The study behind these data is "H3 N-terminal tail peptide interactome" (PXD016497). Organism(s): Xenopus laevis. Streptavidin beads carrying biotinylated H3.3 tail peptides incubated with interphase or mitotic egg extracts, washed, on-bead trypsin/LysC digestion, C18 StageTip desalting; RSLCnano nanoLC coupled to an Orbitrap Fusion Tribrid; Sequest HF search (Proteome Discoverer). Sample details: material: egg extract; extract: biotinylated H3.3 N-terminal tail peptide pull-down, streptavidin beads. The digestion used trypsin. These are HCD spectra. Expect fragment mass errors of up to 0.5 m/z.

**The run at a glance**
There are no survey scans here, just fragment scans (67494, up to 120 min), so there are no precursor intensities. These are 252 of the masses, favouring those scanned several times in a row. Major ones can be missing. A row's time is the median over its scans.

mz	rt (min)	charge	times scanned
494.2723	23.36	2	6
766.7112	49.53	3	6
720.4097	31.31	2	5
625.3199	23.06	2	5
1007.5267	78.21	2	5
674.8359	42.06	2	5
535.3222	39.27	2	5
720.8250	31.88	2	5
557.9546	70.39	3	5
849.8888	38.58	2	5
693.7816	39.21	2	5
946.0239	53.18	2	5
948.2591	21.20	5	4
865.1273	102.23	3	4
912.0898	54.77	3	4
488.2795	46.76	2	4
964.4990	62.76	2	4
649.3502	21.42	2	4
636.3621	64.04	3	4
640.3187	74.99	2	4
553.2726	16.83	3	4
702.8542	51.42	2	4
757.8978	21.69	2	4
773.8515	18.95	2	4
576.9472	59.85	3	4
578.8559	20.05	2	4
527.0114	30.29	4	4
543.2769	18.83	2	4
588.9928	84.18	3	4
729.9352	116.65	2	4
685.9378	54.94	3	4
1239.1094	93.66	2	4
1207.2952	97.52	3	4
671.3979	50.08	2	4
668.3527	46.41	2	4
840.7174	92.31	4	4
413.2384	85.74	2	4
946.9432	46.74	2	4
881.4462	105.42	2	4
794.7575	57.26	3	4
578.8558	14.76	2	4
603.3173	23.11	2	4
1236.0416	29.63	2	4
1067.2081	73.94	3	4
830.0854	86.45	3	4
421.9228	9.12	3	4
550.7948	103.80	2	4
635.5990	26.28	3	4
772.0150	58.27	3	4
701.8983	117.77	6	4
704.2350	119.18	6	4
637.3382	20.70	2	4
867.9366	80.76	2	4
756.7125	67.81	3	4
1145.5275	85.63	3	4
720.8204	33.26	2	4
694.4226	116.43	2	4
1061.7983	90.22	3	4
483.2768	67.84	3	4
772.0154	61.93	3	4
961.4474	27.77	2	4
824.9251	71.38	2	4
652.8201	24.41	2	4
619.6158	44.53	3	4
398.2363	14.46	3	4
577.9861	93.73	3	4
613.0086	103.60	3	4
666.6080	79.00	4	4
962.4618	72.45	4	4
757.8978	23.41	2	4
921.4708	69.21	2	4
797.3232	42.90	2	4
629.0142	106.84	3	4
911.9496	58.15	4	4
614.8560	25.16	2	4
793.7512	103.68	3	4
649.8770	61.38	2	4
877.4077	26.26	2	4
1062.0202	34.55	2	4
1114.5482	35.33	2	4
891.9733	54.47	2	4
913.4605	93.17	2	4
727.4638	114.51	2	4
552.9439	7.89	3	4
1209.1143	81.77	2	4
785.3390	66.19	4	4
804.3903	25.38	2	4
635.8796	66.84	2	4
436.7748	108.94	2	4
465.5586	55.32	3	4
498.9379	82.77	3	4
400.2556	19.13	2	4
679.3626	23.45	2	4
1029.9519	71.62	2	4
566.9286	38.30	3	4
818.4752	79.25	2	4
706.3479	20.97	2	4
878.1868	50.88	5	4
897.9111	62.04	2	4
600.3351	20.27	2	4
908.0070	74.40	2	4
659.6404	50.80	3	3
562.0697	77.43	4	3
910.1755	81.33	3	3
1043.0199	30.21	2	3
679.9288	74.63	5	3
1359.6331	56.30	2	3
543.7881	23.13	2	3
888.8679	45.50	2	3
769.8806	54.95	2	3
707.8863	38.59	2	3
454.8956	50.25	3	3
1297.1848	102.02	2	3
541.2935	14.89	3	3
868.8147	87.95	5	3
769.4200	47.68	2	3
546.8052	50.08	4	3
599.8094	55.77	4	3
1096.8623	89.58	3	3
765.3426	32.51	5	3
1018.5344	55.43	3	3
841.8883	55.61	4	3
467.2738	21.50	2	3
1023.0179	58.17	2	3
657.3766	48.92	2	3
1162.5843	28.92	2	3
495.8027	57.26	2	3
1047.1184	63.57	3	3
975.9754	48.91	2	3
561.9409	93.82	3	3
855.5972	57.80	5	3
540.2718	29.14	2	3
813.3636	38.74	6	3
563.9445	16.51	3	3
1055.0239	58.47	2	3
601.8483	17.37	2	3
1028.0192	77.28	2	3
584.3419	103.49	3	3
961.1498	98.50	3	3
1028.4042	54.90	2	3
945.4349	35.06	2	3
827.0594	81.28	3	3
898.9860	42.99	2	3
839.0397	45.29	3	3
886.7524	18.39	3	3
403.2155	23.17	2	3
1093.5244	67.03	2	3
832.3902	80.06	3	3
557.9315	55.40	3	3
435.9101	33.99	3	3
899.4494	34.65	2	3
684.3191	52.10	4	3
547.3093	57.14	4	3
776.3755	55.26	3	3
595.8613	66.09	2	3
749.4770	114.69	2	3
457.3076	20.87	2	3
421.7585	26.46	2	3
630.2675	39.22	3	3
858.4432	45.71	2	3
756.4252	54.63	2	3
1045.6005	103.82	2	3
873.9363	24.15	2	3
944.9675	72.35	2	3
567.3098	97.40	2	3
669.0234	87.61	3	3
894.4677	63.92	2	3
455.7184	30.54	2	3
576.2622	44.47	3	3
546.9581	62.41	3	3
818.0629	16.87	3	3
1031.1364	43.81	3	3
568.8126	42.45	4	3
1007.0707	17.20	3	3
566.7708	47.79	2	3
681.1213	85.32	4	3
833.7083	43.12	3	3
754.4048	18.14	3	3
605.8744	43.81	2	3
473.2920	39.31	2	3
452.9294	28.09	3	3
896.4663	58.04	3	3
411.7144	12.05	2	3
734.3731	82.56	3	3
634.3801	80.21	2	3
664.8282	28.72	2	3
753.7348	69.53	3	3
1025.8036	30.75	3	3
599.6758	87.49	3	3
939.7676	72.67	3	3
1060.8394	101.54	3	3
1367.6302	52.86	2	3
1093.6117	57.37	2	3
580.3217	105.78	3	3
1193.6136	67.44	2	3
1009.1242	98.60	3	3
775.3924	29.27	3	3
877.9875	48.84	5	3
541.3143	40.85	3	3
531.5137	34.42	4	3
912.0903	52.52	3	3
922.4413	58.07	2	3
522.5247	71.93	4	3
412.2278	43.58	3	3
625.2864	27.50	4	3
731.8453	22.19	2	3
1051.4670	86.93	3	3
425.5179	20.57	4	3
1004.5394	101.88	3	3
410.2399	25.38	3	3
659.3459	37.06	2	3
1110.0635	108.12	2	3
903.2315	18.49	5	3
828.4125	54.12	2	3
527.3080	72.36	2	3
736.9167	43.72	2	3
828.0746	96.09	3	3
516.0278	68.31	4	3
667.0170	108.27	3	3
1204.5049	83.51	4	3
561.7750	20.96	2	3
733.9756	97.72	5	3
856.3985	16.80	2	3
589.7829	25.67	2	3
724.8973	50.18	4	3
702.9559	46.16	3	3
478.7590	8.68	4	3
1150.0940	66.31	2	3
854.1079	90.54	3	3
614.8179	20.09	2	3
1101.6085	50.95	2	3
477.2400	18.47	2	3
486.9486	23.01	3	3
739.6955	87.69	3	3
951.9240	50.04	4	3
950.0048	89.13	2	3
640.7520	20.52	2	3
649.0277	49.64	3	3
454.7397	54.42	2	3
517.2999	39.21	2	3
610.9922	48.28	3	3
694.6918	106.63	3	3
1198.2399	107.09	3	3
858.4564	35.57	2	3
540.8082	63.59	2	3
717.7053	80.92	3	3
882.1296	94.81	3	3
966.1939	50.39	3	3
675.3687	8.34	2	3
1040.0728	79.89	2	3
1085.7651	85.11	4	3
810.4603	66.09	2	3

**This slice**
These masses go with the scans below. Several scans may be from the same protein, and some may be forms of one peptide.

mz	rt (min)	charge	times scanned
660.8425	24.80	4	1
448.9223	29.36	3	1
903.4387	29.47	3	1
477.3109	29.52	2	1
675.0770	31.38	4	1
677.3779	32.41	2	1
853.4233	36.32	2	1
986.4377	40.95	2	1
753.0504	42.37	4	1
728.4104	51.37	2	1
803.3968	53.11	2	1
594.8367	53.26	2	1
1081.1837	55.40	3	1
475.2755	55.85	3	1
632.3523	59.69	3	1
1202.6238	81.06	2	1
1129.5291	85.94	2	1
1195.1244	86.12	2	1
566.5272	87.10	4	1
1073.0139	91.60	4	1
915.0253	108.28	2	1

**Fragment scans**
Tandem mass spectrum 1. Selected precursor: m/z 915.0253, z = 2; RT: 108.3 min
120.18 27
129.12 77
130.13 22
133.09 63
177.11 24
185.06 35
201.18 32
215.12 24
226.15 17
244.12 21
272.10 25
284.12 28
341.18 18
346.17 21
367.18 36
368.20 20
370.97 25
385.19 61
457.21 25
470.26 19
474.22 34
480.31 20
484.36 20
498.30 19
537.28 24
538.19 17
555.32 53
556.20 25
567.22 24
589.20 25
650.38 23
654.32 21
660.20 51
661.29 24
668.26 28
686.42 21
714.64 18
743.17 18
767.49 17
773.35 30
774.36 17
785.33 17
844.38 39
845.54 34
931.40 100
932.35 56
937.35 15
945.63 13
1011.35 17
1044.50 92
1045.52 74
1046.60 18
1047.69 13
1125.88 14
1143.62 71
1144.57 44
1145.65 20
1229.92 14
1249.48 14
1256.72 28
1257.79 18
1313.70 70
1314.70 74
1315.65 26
Peaks accounted for: [(129.12, "y1-H2O"), (201.18, "b2"), (272.10, "y3-NH3"), (284.12, "b3-H2O"), (346.17, "y4"), (385.19, "b4-H2O"), (457.21, "y5-NH3 or y10-H2O 2+"), (474.22, "y5"), (498.30, "b5-H2O"), (555.32, "b6-H2O"), (556.20, "b6-H2O M+1"), (589.20, "y6"), (660.20, "y7"), (661.29, "y7 M+1"), (668.26, "b7-H2O"), (686.42, "b7"), (767.49, "b8-H2O"), (773.35, "y8"), (774.36, "y8 M+1"), (785.33, "b8"), (844.38, "y9"), (931.40, "y10"), (932.35, "y10 M+1"), (1044.50, "y11"), (1045.52, "y11 M+1"), (1143.62, "y12"), (1144.57, "y12 M+1"), (1256.72, "y13"), (1257.79, "y13 M+1"), (1313.70, "y14")]
Peptide matches:
1. SLTTLGLVISALADQGAAK 99%
Source protein: Kinesin 13B (kif13b.L, B9UR70)

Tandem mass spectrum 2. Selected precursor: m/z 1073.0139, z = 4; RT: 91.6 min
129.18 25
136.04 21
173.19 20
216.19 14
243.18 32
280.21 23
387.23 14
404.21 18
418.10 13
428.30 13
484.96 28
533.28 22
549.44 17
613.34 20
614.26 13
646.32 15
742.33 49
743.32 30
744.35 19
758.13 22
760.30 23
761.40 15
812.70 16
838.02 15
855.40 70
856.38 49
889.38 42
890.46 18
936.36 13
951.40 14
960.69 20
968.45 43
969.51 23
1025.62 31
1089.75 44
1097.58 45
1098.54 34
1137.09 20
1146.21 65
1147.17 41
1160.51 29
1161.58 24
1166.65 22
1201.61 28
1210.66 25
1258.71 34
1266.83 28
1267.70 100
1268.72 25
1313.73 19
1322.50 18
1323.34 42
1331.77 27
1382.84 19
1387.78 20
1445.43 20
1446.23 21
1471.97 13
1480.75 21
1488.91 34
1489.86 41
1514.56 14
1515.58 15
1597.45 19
Peaks accounted for: [(136.04, "immonium Y"), (280.21, "b3"), (387.23, "y3-NH3"), (404.21, "y3"), (428.30, "b8 2+"), (484.96, "b9 2+"), (533.28, "y4"), (549.44, "b10 2+"), (613.34, "b6"), (646.32, "y5"), (742.33, "b7"), (760.30, "y6"), (761.40, "y6 M+1"), (855.40, "b8"), (856.38, "b8 M+1"), (889.38, "y7"), (890.46, "y7 M+1"), (968.45, "b9"), (969.51, "b9 M+1"), (1089.75, "y18 2+"), (1097.58, "b10"), (1098.54, "b10 M+1"), (1137.09, "y19-H2O 2+"), (1146.21, "y19 2+"), (1160.51, "y10"), (1161.58, "y10 M+1"), (1166.65, "b11-H2O"), (1382.84, "y35 3+"), (1387.78, "y23 2+"), (1445.43, "y24 2+"), (1488.91, "y25 2+"), (1514.56, "b14 or b26 2+")]
Peptide matches:
1. AAHYGLELLESQSDLQNQLEEQRNEMTGTIENLEQEK via the M+1 peak 55%
2. AAHYGLELLESQSDLQNQLEEQRN[Deamidated]EMTGTIENLEQEK 15%
3. AAHYGLELLESQSDLQNQLEEQRNEMTGTIEN[Deamidated]LEQEK 10%
4. AAHYGLELLESQSDLQNQLEEQ[Deamidated]RNEMTGTIENLEQEK 5%
Source protein: Protein Spindly-A (spdl1-a, Q5BIX7) (or a close relative)

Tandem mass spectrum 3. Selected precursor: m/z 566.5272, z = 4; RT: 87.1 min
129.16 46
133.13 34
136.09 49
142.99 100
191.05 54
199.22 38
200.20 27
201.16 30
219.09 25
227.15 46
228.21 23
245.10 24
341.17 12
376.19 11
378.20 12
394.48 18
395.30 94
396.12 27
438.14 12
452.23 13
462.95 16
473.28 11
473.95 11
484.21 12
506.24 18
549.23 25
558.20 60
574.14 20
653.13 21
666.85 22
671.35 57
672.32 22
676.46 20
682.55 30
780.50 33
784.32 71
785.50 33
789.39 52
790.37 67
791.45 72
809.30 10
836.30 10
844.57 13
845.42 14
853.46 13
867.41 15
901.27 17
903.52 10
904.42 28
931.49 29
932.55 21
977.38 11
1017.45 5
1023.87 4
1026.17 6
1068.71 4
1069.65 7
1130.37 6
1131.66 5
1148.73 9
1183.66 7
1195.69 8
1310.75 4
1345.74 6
Peaks accounted for: [(136.09, "immonium Y"), (191.05, "a2"), (201.16, "b2-H2O"), (219.09, "b2"), (378.20, "y3-NH3"), (395.30, "y3"), (396.12, "y3 M+1"), (558.20, "y4"), (666.85, "b11 2+"), (671.35, "y5"), (672.32, "y5 M+1"), (682.55, "y16 3+"), (780.50, "y12 2+"), (784.32, "y6"), (785.50, "y6 M+1"), (844.57, "y13 2+ or b14-H2O 2+"), (853.46, "b14 2+"), (901.27, "y14 2+"), (931.49, "y7"), (932.55, "y7 M+1"), (1068.71, "y8"), (1195.69, "b10"), (1345.74, "y10")]
Peptide matches:
1. SMDELKDVYNHFLLYYGR 99%
Source protein: Transcription elongation factor SPT6 (supt6h.S, A0A8J1MD29)

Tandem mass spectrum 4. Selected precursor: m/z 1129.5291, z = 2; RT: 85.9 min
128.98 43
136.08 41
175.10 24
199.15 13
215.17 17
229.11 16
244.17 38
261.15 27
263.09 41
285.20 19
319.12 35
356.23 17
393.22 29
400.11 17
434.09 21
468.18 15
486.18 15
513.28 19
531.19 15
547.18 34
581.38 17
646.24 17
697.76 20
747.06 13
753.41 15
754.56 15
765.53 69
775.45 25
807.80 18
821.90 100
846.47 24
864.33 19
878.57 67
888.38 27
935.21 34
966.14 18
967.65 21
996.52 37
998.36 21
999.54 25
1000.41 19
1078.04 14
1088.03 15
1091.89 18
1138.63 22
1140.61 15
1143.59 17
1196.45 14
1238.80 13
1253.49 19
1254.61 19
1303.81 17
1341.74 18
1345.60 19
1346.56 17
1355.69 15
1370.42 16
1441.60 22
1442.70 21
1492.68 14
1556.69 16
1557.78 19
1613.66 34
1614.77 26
Peaks accounted for: [(136.08, "immonium Y"), (175.10, "y1"), (229.11, "b2"), (319.12, "y3"), (434.09, "y4"), (513.28, "b5-H2O"), (531.19, "b5"), (547.18, "y5"), (646.24, "y6"), (775.45, "y7"), (807.80, "y15 2+"), (864.33, "y16 2+"), (888.38, "y8"), (1138.63, "y10"), (1253.49, "y11"), (1441.60, "y13"), (1442.70, "y13 M+1"), (1556.69, "y14"), (1557.78, "y14 M+1"), (1613.66, "y15"), (1614.77, "y15 M+1")]
Peptide matches:
1. IDTNSLGDSTDSYIEVLDGSR via the M+1 peak 99%
Source protein: Transcription elongation factor SPT6 (supt6h.S, A0A8J1MD29)

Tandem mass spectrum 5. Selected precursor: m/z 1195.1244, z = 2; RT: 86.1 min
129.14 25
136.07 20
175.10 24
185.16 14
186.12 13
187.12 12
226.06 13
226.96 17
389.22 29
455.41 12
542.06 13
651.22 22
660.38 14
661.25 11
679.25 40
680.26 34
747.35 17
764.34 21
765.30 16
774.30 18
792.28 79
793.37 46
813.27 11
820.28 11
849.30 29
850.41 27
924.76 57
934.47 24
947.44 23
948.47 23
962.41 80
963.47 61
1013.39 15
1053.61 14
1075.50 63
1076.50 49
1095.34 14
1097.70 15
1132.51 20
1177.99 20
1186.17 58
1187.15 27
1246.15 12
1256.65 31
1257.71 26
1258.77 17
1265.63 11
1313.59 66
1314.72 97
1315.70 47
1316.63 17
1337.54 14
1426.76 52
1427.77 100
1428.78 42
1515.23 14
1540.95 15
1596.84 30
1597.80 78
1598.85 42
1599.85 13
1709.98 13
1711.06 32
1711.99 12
Peaks accounted for: nothing assigned
Peptide matches: no reliable match

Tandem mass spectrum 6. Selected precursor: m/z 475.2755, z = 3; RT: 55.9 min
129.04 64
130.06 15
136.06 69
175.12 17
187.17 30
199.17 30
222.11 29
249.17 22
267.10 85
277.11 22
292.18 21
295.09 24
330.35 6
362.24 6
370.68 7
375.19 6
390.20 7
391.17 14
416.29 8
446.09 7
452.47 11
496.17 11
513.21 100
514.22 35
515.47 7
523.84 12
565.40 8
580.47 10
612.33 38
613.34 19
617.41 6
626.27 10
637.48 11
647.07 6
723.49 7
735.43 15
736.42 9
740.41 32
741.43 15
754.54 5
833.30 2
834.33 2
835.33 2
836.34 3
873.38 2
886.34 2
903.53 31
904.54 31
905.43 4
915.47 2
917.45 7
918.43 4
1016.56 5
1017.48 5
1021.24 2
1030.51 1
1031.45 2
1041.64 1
Peaks accounted for: [(136.06, "immonium Y"), (175.12, "y1"), (267.10, "a2"), (277.11, "b2-H2O"), (295.09, "b2"), (370.68, "y6 2+"), (390.20, "b3-H2O"), (391.17, "b3-NH3"), (416.29, "y3"), (452.47, "y7 2+"), (513.21, "y4"), (514.22, "y4 M+1"), (565.40, "y9 2+"), (612.33, "y5"), (613.34, "y5 M+1"), (647.07, "y10 2+"), (723.49, "y6-NH3"), (740.41, "y6"), (741.43, "y6 M+1"), (903.53, "y7"), (1016.56, "y8")]
Peptide matches:
1. MYLIYKVPQIR 99%
Source protein: MGC81833 protein (snrpa1.S, Q641E8)

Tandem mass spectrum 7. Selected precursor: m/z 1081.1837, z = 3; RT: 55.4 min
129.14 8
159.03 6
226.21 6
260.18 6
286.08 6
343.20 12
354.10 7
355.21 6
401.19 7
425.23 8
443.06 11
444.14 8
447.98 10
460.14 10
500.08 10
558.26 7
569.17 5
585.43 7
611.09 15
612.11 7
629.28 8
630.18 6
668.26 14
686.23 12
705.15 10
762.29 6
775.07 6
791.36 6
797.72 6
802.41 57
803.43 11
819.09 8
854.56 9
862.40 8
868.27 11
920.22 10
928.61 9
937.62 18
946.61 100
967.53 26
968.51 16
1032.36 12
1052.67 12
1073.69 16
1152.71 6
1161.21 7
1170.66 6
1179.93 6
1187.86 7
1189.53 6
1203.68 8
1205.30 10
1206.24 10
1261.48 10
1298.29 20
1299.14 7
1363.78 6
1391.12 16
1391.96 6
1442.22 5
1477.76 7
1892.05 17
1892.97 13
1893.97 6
Peaks accounted for: [(129.14, "y1-H2O"), (343.20, "y3"), (443.06, "b5-H2O"), (558.26, "y5"), (629.28, "b6-H2O"), (686.23, "b7-H2O"), (705.15, "y6"), (802.41, "y7"), (803.43, "y7 M+1"), (854.56, "y16 2+"), (920.22, "b9"), (937.62, "y18-H2O 2+"), (946.61, "y18 2+"), (1073.69, "y10"), (1152.71, "y22-H2O 2+"), (1205.30, "y23 2+"), (1298.29, "y25 2+"), (1391.12, "y26 2+"), (1477.76, "y14"), (1892.05, "y18"), (1892.97, "y18 M+1")]
Peptide matches:
1. ASNSTWGESTETVPSTESSTEGTIPFSKPVK 90%
Source protein: Integrator complex subunit 4 (ints4, Q68F70)

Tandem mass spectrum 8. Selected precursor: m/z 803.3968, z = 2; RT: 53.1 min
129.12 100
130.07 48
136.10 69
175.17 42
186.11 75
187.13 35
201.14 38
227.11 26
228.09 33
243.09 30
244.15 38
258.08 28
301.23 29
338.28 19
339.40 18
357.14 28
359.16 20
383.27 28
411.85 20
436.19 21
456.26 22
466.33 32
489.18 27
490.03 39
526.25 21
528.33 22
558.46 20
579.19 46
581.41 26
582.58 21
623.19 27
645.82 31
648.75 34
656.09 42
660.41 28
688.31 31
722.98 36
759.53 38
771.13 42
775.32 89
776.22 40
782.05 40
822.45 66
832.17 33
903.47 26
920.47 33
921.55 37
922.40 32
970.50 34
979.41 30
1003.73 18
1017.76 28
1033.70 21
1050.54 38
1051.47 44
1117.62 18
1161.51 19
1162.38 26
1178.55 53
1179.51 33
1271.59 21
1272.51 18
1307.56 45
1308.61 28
Peaks accounted for: [(136.10, "immonium Y"), (175.17, "y1"), (186.11, "b2"), (338.28, "y2"), (411.85, "y6 2+"), (466.33, "y3"), (526.25, "y8 2+"), (528.33, "a5"), (822.45, "y6"), (903.47, "y7-H2O"), (921.55, "y7"), (1050.54, "y8"), (1161.51, "y9-NH3"), (1178.55, "y9"), (1179.51, "y9 M+1"), (1307.56, "y10"), (1308.61, "y10 M+1")]
Peptide matches:
1. ANLEQEVNELQYR 99%
Source protein: Protein Spindly-A (spdl1-a, Q5BIX7)

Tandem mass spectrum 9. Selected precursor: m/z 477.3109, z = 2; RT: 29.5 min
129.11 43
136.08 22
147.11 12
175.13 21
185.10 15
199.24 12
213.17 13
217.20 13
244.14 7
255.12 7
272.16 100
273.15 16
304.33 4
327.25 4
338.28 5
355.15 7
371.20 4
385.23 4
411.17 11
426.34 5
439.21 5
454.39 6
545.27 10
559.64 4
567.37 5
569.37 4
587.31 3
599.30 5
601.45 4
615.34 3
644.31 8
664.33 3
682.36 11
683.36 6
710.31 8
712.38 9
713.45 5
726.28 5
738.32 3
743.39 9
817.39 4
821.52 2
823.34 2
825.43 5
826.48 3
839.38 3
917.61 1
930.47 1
Peaks accounted for: [(175.13, "y1"), (255.12, "y2-NH3"), (272.16, "y2"), (327.25, "a3"), (338.28, "b3-NH3"), (355.15, "b3"), (426.34, "a4"), (454.39, "b4"), (567.37, "b5"), (599.30, "y5"), (664.33, "b6-H2O"), (682.36, "b6"), (683.36, "b6 M+1"), (712.38, "y6"), (713.45, "y6 M+1"), (825.43, "y7"), (826.48, "y7 M+1")]
Peptide matches:
1. KLLVIDPR 90%

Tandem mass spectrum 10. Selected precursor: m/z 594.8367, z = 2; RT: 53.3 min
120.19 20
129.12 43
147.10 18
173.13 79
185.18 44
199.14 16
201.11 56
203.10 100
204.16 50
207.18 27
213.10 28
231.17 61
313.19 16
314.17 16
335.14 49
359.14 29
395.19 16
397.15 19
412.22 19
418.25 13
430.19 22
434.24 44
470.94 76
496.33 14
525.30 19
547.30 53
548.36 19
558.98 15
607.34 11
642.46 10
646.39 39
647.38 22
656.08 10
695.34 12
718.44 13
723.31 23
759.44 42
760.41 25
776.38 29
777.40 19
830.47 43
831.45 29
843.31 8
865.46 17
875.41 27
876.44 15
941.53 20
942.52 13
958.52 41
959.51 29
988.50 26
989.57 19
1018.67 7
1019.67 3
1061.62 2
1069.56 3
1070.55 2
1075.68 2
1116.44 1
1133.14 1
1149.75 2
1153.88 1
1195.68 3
Peaks accounted for: [(129.12, "y1-H2O"), (147.10, "y1"), (203.10, "a2"), (204.16, "y2"), (213.10, "b2-H2O"), (231.17, "b2"), (335.14, "y3"), (359.14, "b3"), (412.22, "b4-H2O"), (430.19, "b4"), (434.24, "y4"), (525.30, "b5-H2O"), (547.30, "y5"), (548.36, "y5 M+1"), (642.46, "b6"), (646.39, "y6"), (647.38, "y6 M+1"), (759.44, "y7"), (760.41, "y7 M+1"), (830.47, "y8"), (831.45, "y8 M+1"), (941.53, "y9-NH3"), (942.52, "y9-NH3 M+1"), (958.52, "y9"), (959.51, "y9 M+1"), (1069.56, "y10-H2O")]
Peptide matches:
1. TEQALVIVMGK 99%
Source protein: Profilin (pfn1.L, Q3KQ82)

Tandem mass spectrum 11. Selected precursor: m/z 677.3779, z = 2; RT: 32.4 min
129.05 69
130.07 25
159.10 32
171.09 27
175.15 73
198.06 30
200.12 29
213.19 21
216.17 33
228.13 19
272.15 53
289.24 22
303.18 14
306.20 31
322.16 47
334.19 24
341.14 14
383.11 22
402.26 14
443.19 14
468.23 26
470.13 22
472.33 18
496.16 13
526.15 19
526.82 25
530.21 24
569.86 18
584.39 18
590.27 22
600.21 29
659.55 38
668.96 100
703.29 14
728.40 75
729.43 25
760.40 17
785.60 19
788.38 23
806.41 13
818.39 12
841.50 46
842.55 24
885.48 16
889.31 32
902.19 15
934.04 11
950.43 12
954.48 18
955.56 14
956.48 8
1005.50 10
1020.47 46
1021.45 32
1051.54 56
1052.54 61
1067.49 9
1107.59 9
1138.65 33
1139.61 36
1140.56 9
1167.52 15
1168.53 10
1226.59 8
Peaks accounted for: [(175.15, "y1"), (198.06, "b2-H2O"), (216.17, "b2"), (272.15, "y2"), (303.18, "b3"), (383.11, "b4-NH3"), (472.33, "y4"), (496.16, "b5-NH3"), (569.86, "y10 2+"), (600.21, "y5"), (728.40, "y6"), (729.43, "y6 M+1"), (841.50, "y7"), (842.55, "y7 M+1"), (954.48, "y8"), (1051.54, "y9"), (1138.65, "y10")]
Peptide matches:
1. QSSPLIQQTVPR 99%
Source protein: Kinesin 13B (kif13b.L, B9UR70)

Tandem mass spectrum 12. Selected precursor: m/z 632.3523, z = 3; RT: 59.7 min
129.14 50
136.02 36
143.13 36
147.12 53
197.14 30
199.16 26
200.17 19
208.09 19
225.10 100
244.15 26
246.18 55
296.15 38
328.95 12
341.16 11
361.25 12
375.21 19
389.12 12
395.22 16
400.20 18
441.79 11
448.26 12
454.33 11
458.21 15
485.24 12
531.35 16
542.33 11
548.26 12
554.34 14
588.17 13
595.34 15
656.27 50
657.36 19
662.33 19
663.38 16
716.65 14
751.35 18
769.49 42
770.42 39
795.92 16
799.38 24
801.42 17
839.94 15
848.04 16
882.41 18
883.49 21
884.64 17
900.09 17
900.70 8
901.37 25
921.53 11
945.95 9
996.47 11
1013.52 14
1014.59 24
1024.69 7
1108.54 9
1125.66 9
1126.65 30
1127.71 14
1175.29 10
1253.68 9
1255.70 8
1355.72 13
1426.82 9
Peaks accounted for: [(129.14, "y1-H2O"), (147.12, "y1"), (197.14, "a2"), (225.10, "b2"), (246.18, "y2"), (296.15, "b3"), (328.95, "b6 2+"), (361.25, "y3"), (395.22, "b4"), (400.20, "y7 2+"), (441.79, "b8 2+ or y8-H2O 2+"), (448.26, "y4"), (542.33, "b5"), (656.27, "b6"), (657.36, "b6 M+1"), (662.33, "y6"), (751.35, "b7-H2O or y13 2+"), (769.49, "b7"), (799.38, "y7"), (882.41, "b8"), (883.49, "y8-NH3"), (1013.52, "y9"), (1126.65, "y10"), (1127.71, "y10 M+1")]
Peptide matches:
1. SHAVFNIILTHTLSDVK 99%
Source protein: Kinesin 13B (kif13b.L, B9UR70)

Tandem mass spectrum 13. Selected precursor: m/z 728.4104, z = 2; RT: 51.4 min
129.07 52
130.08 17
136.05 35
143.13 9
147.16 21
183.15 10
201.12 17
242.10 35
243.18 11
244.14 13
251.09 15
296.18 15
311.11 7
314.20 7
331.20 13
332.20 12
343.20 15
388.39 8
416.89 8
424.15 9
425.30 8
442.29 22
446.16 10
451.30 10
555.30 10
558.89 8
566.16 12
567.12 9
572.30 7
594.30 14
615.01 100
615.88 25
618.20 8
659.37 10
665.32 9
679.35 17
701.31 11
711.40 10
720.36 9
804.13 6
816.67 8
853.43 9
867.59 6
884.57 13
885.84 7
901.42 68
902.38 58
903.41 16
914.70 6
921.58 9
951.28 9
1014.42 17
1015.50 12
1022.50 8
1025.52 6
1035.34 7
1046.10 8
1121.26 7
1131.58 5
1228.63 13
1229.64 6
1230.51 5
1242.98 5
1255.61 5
Peaks accounted for: [(129.07, "y1-H2O"), (147.16, "y1"), (183.15, "b2-H2O"), (201.12, "b2"), (244.14, "y2-NH3"), (296.18, "b3-H2O"), (332.20, "y3"), (442.29, "b4"), (446.16, "y4"), (451.30, "y9 2+"), (555.30, "b5"), (572.30, "y11 2+"), (679.35, "y13 2+"), (901.42, "y9"), (1014.42, "y10"), (1015.50, "y10 M+1"), (1255.61, "y12")]
Peptide matches:
1. VTLQIPASSLNANK 99%
Source protein: Kinesin 13B (kif13b.L, B9UR70)

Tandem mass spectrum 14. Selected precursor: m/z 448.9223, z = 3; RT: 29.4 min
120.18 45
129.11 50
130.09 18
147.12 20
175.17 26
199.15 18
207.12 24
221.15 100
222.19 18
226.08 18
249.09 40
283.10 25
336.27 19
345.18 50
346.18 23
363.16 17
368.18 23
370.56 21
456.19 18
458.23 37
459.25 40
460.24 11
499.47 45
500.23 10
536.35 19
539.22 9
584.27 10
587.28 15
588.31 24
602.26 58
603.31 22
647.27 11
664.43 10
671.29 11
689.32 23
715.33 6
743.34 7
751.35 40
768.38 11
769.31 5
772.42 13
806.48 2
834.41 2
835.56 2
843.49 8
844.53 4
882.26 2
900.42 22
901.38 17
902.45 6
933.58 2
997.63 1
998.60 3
Peaks accounted for: [(120.18, "immonium F"), (129.11, "y1-H2O"), (147.12, "y1"), (221.15, "a2"), (249.09, "b2"), (363.16, "b8-H2O 2+"), (499.47, "y10 2+"), (584.27, "y5-H2O"), (602.26, "y5"), (603.31, "y5 M+1"), (715.33, "y6"), (743.34, "b8"), (772.42, "y7"), (843.49, "y8"), (844.53, "y8 M+1"), (900.42, "y9"), (997.63, "y10")]
Peptide matches:
1. TFVPGAGLPTEKK 99%
Source protein: MGC81833 protein (snrpa1.S, Q641E8)

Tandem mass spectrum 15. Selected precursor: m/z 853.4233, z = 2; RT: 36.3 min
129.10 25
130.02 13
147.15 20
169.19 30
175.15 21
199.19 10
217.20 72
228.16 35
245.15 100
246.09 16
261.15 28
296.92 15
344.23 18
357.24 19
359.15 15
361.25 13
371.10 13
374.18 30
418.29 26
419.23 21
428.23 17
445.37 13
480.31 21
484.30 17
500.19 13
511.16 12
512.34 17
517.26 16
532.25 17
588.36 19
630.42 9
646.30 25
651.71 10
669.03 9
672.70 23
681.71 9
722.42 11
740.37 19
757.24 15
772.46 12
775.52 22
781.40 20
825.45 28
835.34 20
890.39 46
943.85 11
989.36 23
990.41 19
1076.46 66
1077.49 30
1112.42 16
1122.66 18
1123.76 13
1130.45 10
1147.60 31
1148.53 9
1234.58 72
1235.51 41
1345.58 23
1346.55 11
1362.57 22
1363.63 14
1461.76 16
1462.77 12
Peaks accounted for: [(129.10, "y1-H2O"), (147.15, "y1"), (217.20, "a2"), (245.15, "b2"), (261.15, "y2"), (344.23, "b3"), (357.24, "y3-NH3"), (374.18, "y3"), (428.23, "y4-NH3"), (445.37, "y4"), (532.25, "y5"), (630.42, "b6"), (646.30, "y6"), (681.71, "y13 2+"), (890.39, "y8"), (989.36, "y9"), (1076.46, "y10"), (1077.49, "y10 M+1"), (1147.60, "y11"), (1148.53, "y11 M+1"), (1234.58, "y12"), (1235.51, "y12 M+1"), (1345.58, "y13-NH3"), (1346.55, "y13-NH3 M+1"), (1362.57, "y13"), (1363.63, "y13 M+1"), (1461.76, "y14"), (1462.77, "y14 M+1")]
Peptide matches:
1. IMVQSASVDENSALNK 99%
Source protein: Kinesin 13B (kif13b.L, B9UR70)

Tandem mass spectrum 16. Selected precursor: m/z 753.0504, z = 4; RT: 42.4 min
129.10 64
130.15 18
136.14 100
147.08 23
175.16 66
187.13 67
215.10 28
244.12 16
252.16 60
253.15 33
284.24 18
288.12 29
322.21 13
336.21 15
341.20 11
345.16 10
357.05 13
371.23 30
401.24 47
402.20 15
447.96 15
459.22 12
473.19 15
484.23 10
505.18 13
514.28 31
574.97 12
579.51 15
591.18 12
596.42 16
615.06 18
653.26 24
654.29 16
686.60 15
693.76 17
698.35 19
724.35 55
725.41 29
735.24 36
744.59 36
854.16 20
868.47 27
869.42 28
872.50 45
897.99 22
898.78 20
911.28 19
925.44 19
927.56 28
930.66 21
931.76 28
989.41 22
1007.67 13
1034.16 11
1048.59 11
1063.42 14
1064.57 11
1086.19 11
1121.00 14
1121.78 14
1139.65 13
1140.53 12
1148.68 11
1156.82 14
Peaks accounted for: nothing assigned
Peptide matches: not identified

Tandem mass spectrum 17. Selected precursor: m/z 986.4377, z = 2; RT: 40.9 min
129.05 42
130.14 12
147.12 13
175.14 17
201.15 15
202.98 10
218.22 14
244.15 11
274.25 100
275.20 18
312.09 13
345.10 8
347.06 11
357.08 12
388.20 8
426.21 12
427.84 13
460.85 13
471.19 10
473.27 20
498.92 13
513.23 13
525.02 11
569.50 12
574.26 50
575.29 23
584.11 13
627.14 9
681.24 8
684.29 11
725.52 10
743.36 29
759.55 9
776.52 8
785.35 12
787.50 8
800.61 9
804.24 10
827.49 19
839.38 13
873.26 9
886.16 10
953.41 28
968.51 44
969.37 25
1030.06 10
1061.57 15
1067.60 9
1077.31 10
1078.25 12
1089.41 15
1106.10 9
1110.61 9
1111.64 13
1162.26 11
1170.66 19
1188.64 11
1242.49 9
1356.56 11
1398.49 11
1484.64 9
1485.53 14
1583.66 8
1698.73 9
Peaks accounted for: [(129.05, "y1-H2O"), (147.12, "y1"), (175.14, "a2"), (202.98, "b2"), (274.25, "b3"), (388.20, "b4"), (513.23, "y9 2+"), (785.35, "b8-NH3"), (839.38, "y7"), (1484.64, "y14"), (1583.66, "y15")]
Peptide matches:
1. MAANVEDAGSADSEAYIEK via the M+1 peak 85%
Source protein: Kinesin 13B (kif13b.L, B9UR70)

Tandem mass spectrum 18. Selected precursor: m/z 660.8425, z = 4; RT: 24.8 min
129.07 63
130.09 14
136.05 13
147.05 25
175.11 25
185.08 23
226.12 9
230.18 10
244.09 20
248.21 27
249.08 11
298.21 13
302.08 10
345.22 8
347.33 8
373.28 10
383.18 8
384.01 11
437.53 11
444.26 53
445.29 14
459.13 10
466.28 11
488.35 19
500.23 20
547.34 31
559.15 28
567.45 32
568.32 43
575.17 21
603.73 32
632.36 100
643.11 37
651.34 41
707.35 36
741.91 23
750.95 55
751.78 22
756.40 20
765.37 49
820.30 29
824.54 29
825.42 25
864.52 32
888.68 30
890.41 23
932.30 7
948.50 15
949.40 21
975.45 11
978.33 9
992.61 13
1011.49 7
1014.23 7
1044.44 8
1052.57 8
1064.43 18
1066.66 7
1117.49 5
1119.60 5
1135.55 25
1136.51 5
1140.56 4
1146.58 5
Peaks accounted for: [(136.05, "immonium Y"), (175.11, "y1"), (226.12, "b2-H2O"), (244.09, "b2"), (345.22, "a3"), (373.28, "b3"), (383.18, "y6 2+"), (488.35, "y4"), (568.32, "y9 2+"), (603.73, "y10 2+"), (765.37, "y6"), (1052.57, "b8"), (1117.49, "y9-H2O"), (1135.55, "y9"), (1136.51, "y9 M+1")]
Peptide matches:
1. DKEYSHEYLIRAELQYNTIVR 90%
Source protein: Uncharacterized protein (XELAEV_18021843mg, A0A974HN20)

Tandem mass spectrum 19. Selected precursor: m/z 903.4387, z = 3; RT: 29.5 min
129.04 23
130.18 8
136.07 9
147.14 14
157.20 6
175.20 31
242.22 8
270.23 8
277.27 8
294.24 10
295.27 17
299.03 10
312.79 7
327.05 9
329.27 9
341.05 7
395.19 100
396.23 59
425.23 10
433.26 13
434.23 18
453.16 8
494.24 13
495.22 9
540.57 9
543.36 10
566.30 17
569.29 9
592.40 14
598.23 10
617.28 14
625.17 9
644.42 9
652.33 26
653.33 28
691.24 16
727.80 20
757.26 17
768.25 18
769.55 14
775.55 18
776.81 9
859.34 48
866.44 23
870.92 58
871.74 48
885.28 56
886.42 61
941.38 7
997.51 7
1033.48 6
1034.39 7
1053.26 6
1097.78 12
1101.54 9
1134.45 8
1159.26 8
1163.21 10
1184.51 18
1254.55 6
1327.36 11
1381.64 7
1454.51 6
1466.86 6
Peaks accounted for: [(129.04, "a1 or y1-H2O"), (136.07, "b2 2+"), (147.14, "y1"), (242.22, "a2 or y2-H2O"), (270.23, "b2"), (433.26, "y8 2+"), (543.36, "y5"), (592.40, "b11 2+"), (625.17, "b5"), (653.33, "y6-H2O"), (691.24, "y12 2+"), (727.80, "b14 2+"), (768.25, "y7"), (997.51, "b9"), (1101.54, "b21-H2O 2+"), (1159.26, "b22 2+"), (1254.55, "b12"), (1454.51, "b14")]
Peptide matches:
1. RIPEEGEEGADAAEQEEPPKGPELK via the M+3 peak 99%
Source protein: Transcription elongation factor SPT6 (supt6h.S, A0A8J1MD29)

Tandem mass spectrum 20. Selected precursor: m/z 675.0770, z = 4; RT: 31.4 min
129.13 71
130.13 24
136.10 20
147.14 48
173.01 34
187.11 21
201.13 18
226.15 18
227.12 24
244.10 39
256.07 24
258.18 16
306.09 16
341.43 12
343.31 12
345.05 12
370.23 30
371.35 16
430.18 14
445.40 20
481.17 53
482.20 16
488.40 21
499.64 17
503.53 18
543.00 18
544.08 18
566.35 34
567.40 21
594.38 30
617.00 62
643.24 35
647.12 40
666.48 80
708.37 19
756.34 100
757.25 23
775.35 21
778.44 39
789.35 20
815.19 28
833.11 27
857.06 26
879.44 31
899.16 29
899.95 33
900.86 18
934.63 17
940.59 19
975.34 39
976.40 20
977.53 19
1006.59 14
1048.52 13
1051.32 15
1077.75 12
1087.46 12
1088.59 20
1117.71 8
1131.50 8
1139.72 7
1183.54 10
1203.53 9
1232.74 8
Peaks accounted for: [(129.13, "a1 or y1-H2O"), (147.14, "y1"), (708.37, "y13 2+"), (879.44, "y17 2+"), (940.59, "b8 or y9-H2O"), (1087.46, "y10"), (1183.54, "b11")]
Peptide matches:
1. RIPEEGEEGADVAEQEEASKGPELK 99%
Source protein: a variant or close relative of Transcription elongation factor SPT6 (supt6h.S, A0A8J1MD29)

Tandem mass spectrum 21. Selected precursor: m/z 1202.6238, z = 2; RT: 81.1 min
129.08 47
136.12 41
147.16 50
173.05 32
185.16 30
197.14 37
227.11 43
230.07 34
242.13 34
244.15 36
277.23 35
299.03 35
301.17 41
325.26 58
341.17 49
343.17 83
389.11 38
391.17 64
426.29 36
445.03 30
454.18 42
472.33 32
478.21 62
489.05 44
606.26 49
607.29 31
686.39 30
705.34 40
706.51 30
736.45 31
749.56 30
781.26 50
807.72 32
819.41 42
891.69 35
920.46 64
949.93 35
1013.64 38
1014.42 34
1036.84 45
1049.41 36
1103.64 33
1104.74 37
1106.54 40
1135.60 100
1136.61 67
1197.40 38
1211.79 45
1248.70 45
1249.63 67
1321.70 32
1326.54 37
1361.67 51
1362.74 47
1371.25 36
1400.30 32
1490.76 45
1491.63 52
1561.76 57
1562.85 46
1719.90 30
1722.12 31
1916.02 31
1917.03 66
Peaks accounted for: [(129.08, "y1-H2O"), (147.16, "y1"), (173.05, "b2"), (242.13, "b3-H2O"), (343.17, "b4-H2O"), (391.17, "y3"), (478.21, "y4"), (489.05, "b5"), (606.26, "y6"), (705.34, "y7"), (781.26, "y15 2+"), (819.41, "y8"), (920.46, "y9"), (1135.60, "y11"), (1136.61, "y11 M+1"), (1248.70, "y12"), (1361.67, "y13"), (1362.74, "y13 M+1"), (1490.76, "y14"), (1561.76, "y15"), (1562.85, "y15 M+1"), (1719.90, "y17"), (1916.02, "y19")]
Peptide matches:
1. ATSTQPVSAAELLSQTNVGASPFK 99%
Source protein: a variant or close relative of Kinesin 13B (kif13b.L, B9UR70)

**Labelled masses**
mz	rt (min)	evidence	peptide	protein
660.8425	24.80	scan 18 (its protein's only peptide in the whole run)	DKEYSHEYLIRAELQYNTIVR	Uncharacterized protein (A0A974HN20) (rests on one peptide)
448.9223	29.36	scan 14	TFVPGAGLPTEKK	snrpa1.S
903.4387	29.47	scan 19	RIPEEGEEGADAAEQEEPPKGPELK via the M+3 peak	supt6h.S
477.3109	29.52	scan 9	KLLVIDPR	-
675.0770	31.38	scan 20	RIPEEGEEGADVAEQEEASKGPELK	a variant or close relative of supt6h.S
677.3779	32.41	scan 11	QSSPLIQQTVPR	kif13b.L
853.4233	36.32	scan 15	IMVQSASVDENSALNK	kif13b.L
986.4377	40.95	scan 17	MAANVEDAGSADSEAYIEK via the M+1 peak	kif13b.L
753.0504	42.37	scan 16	unknown	-
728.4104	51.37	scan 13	VTLQIPASSLNANK	kif13b.L
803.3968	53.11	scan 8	ANLEQEVNELQYR	spdl1-a
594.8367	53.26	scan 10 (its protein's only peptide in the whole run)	TEQALVIVMGK	pfn1.L (rests on one peptide)
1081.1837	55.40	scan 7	ASNSTWGESTETVPSTESSTEGTIPFSKPVK	ints4
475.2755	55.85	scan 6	MYLIYKVPQIR	snrpa1.S
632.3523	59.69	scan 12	SHAVFNIILTHTLSDVK	kif13b.L
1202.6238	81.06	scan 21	ATSTQPVSAAELLSQTNVGASPFK	a variant or close relative of kif13b.L
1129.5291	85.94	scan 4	IDTNSLGDSTDSYIEVLDGSR via the M+1 peak	supt6h.S
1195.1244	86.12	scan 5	unknown	-
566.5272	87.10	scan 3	SMDELKDVYNHFLLYYGR	supt6h.S
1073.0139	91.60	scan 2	AAHYGLELLESQSDLQNQLEEQRNEMTGTIENLEQEK via the M+1 peak (modification uncertain)	spdl1-a (or a close relative)
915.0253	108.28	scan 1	SLTTLGLVISALADQGAAK	kif13b.L

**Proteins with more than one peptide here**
- Scans 1, 11, 12, 13, 15, 17 and 21: 7 peptides of Kinesin 13B (kif13b.L, B9UR70) or of its close relatives.
- Scans 2 and 8: 2 peptides of Protein Spindly-A (spdl1-a, Q5BIX7). These scans cover residues 24-60 and 179-191 of its 611 residues. 1 of the peptides could also come from a close relative.
- Scans 3, 4, 19 and 20: 4 peptides of Transcription elongation factor SPT6 (supt6h.S, A0A8J1MD29) or of its close relatives.
- Scans 6 and 14: 2 peptides of MGC81833 protein (snrpa1.S, Q641E8). These scans cover residues 133-143 and 180-192 of its 255 residues.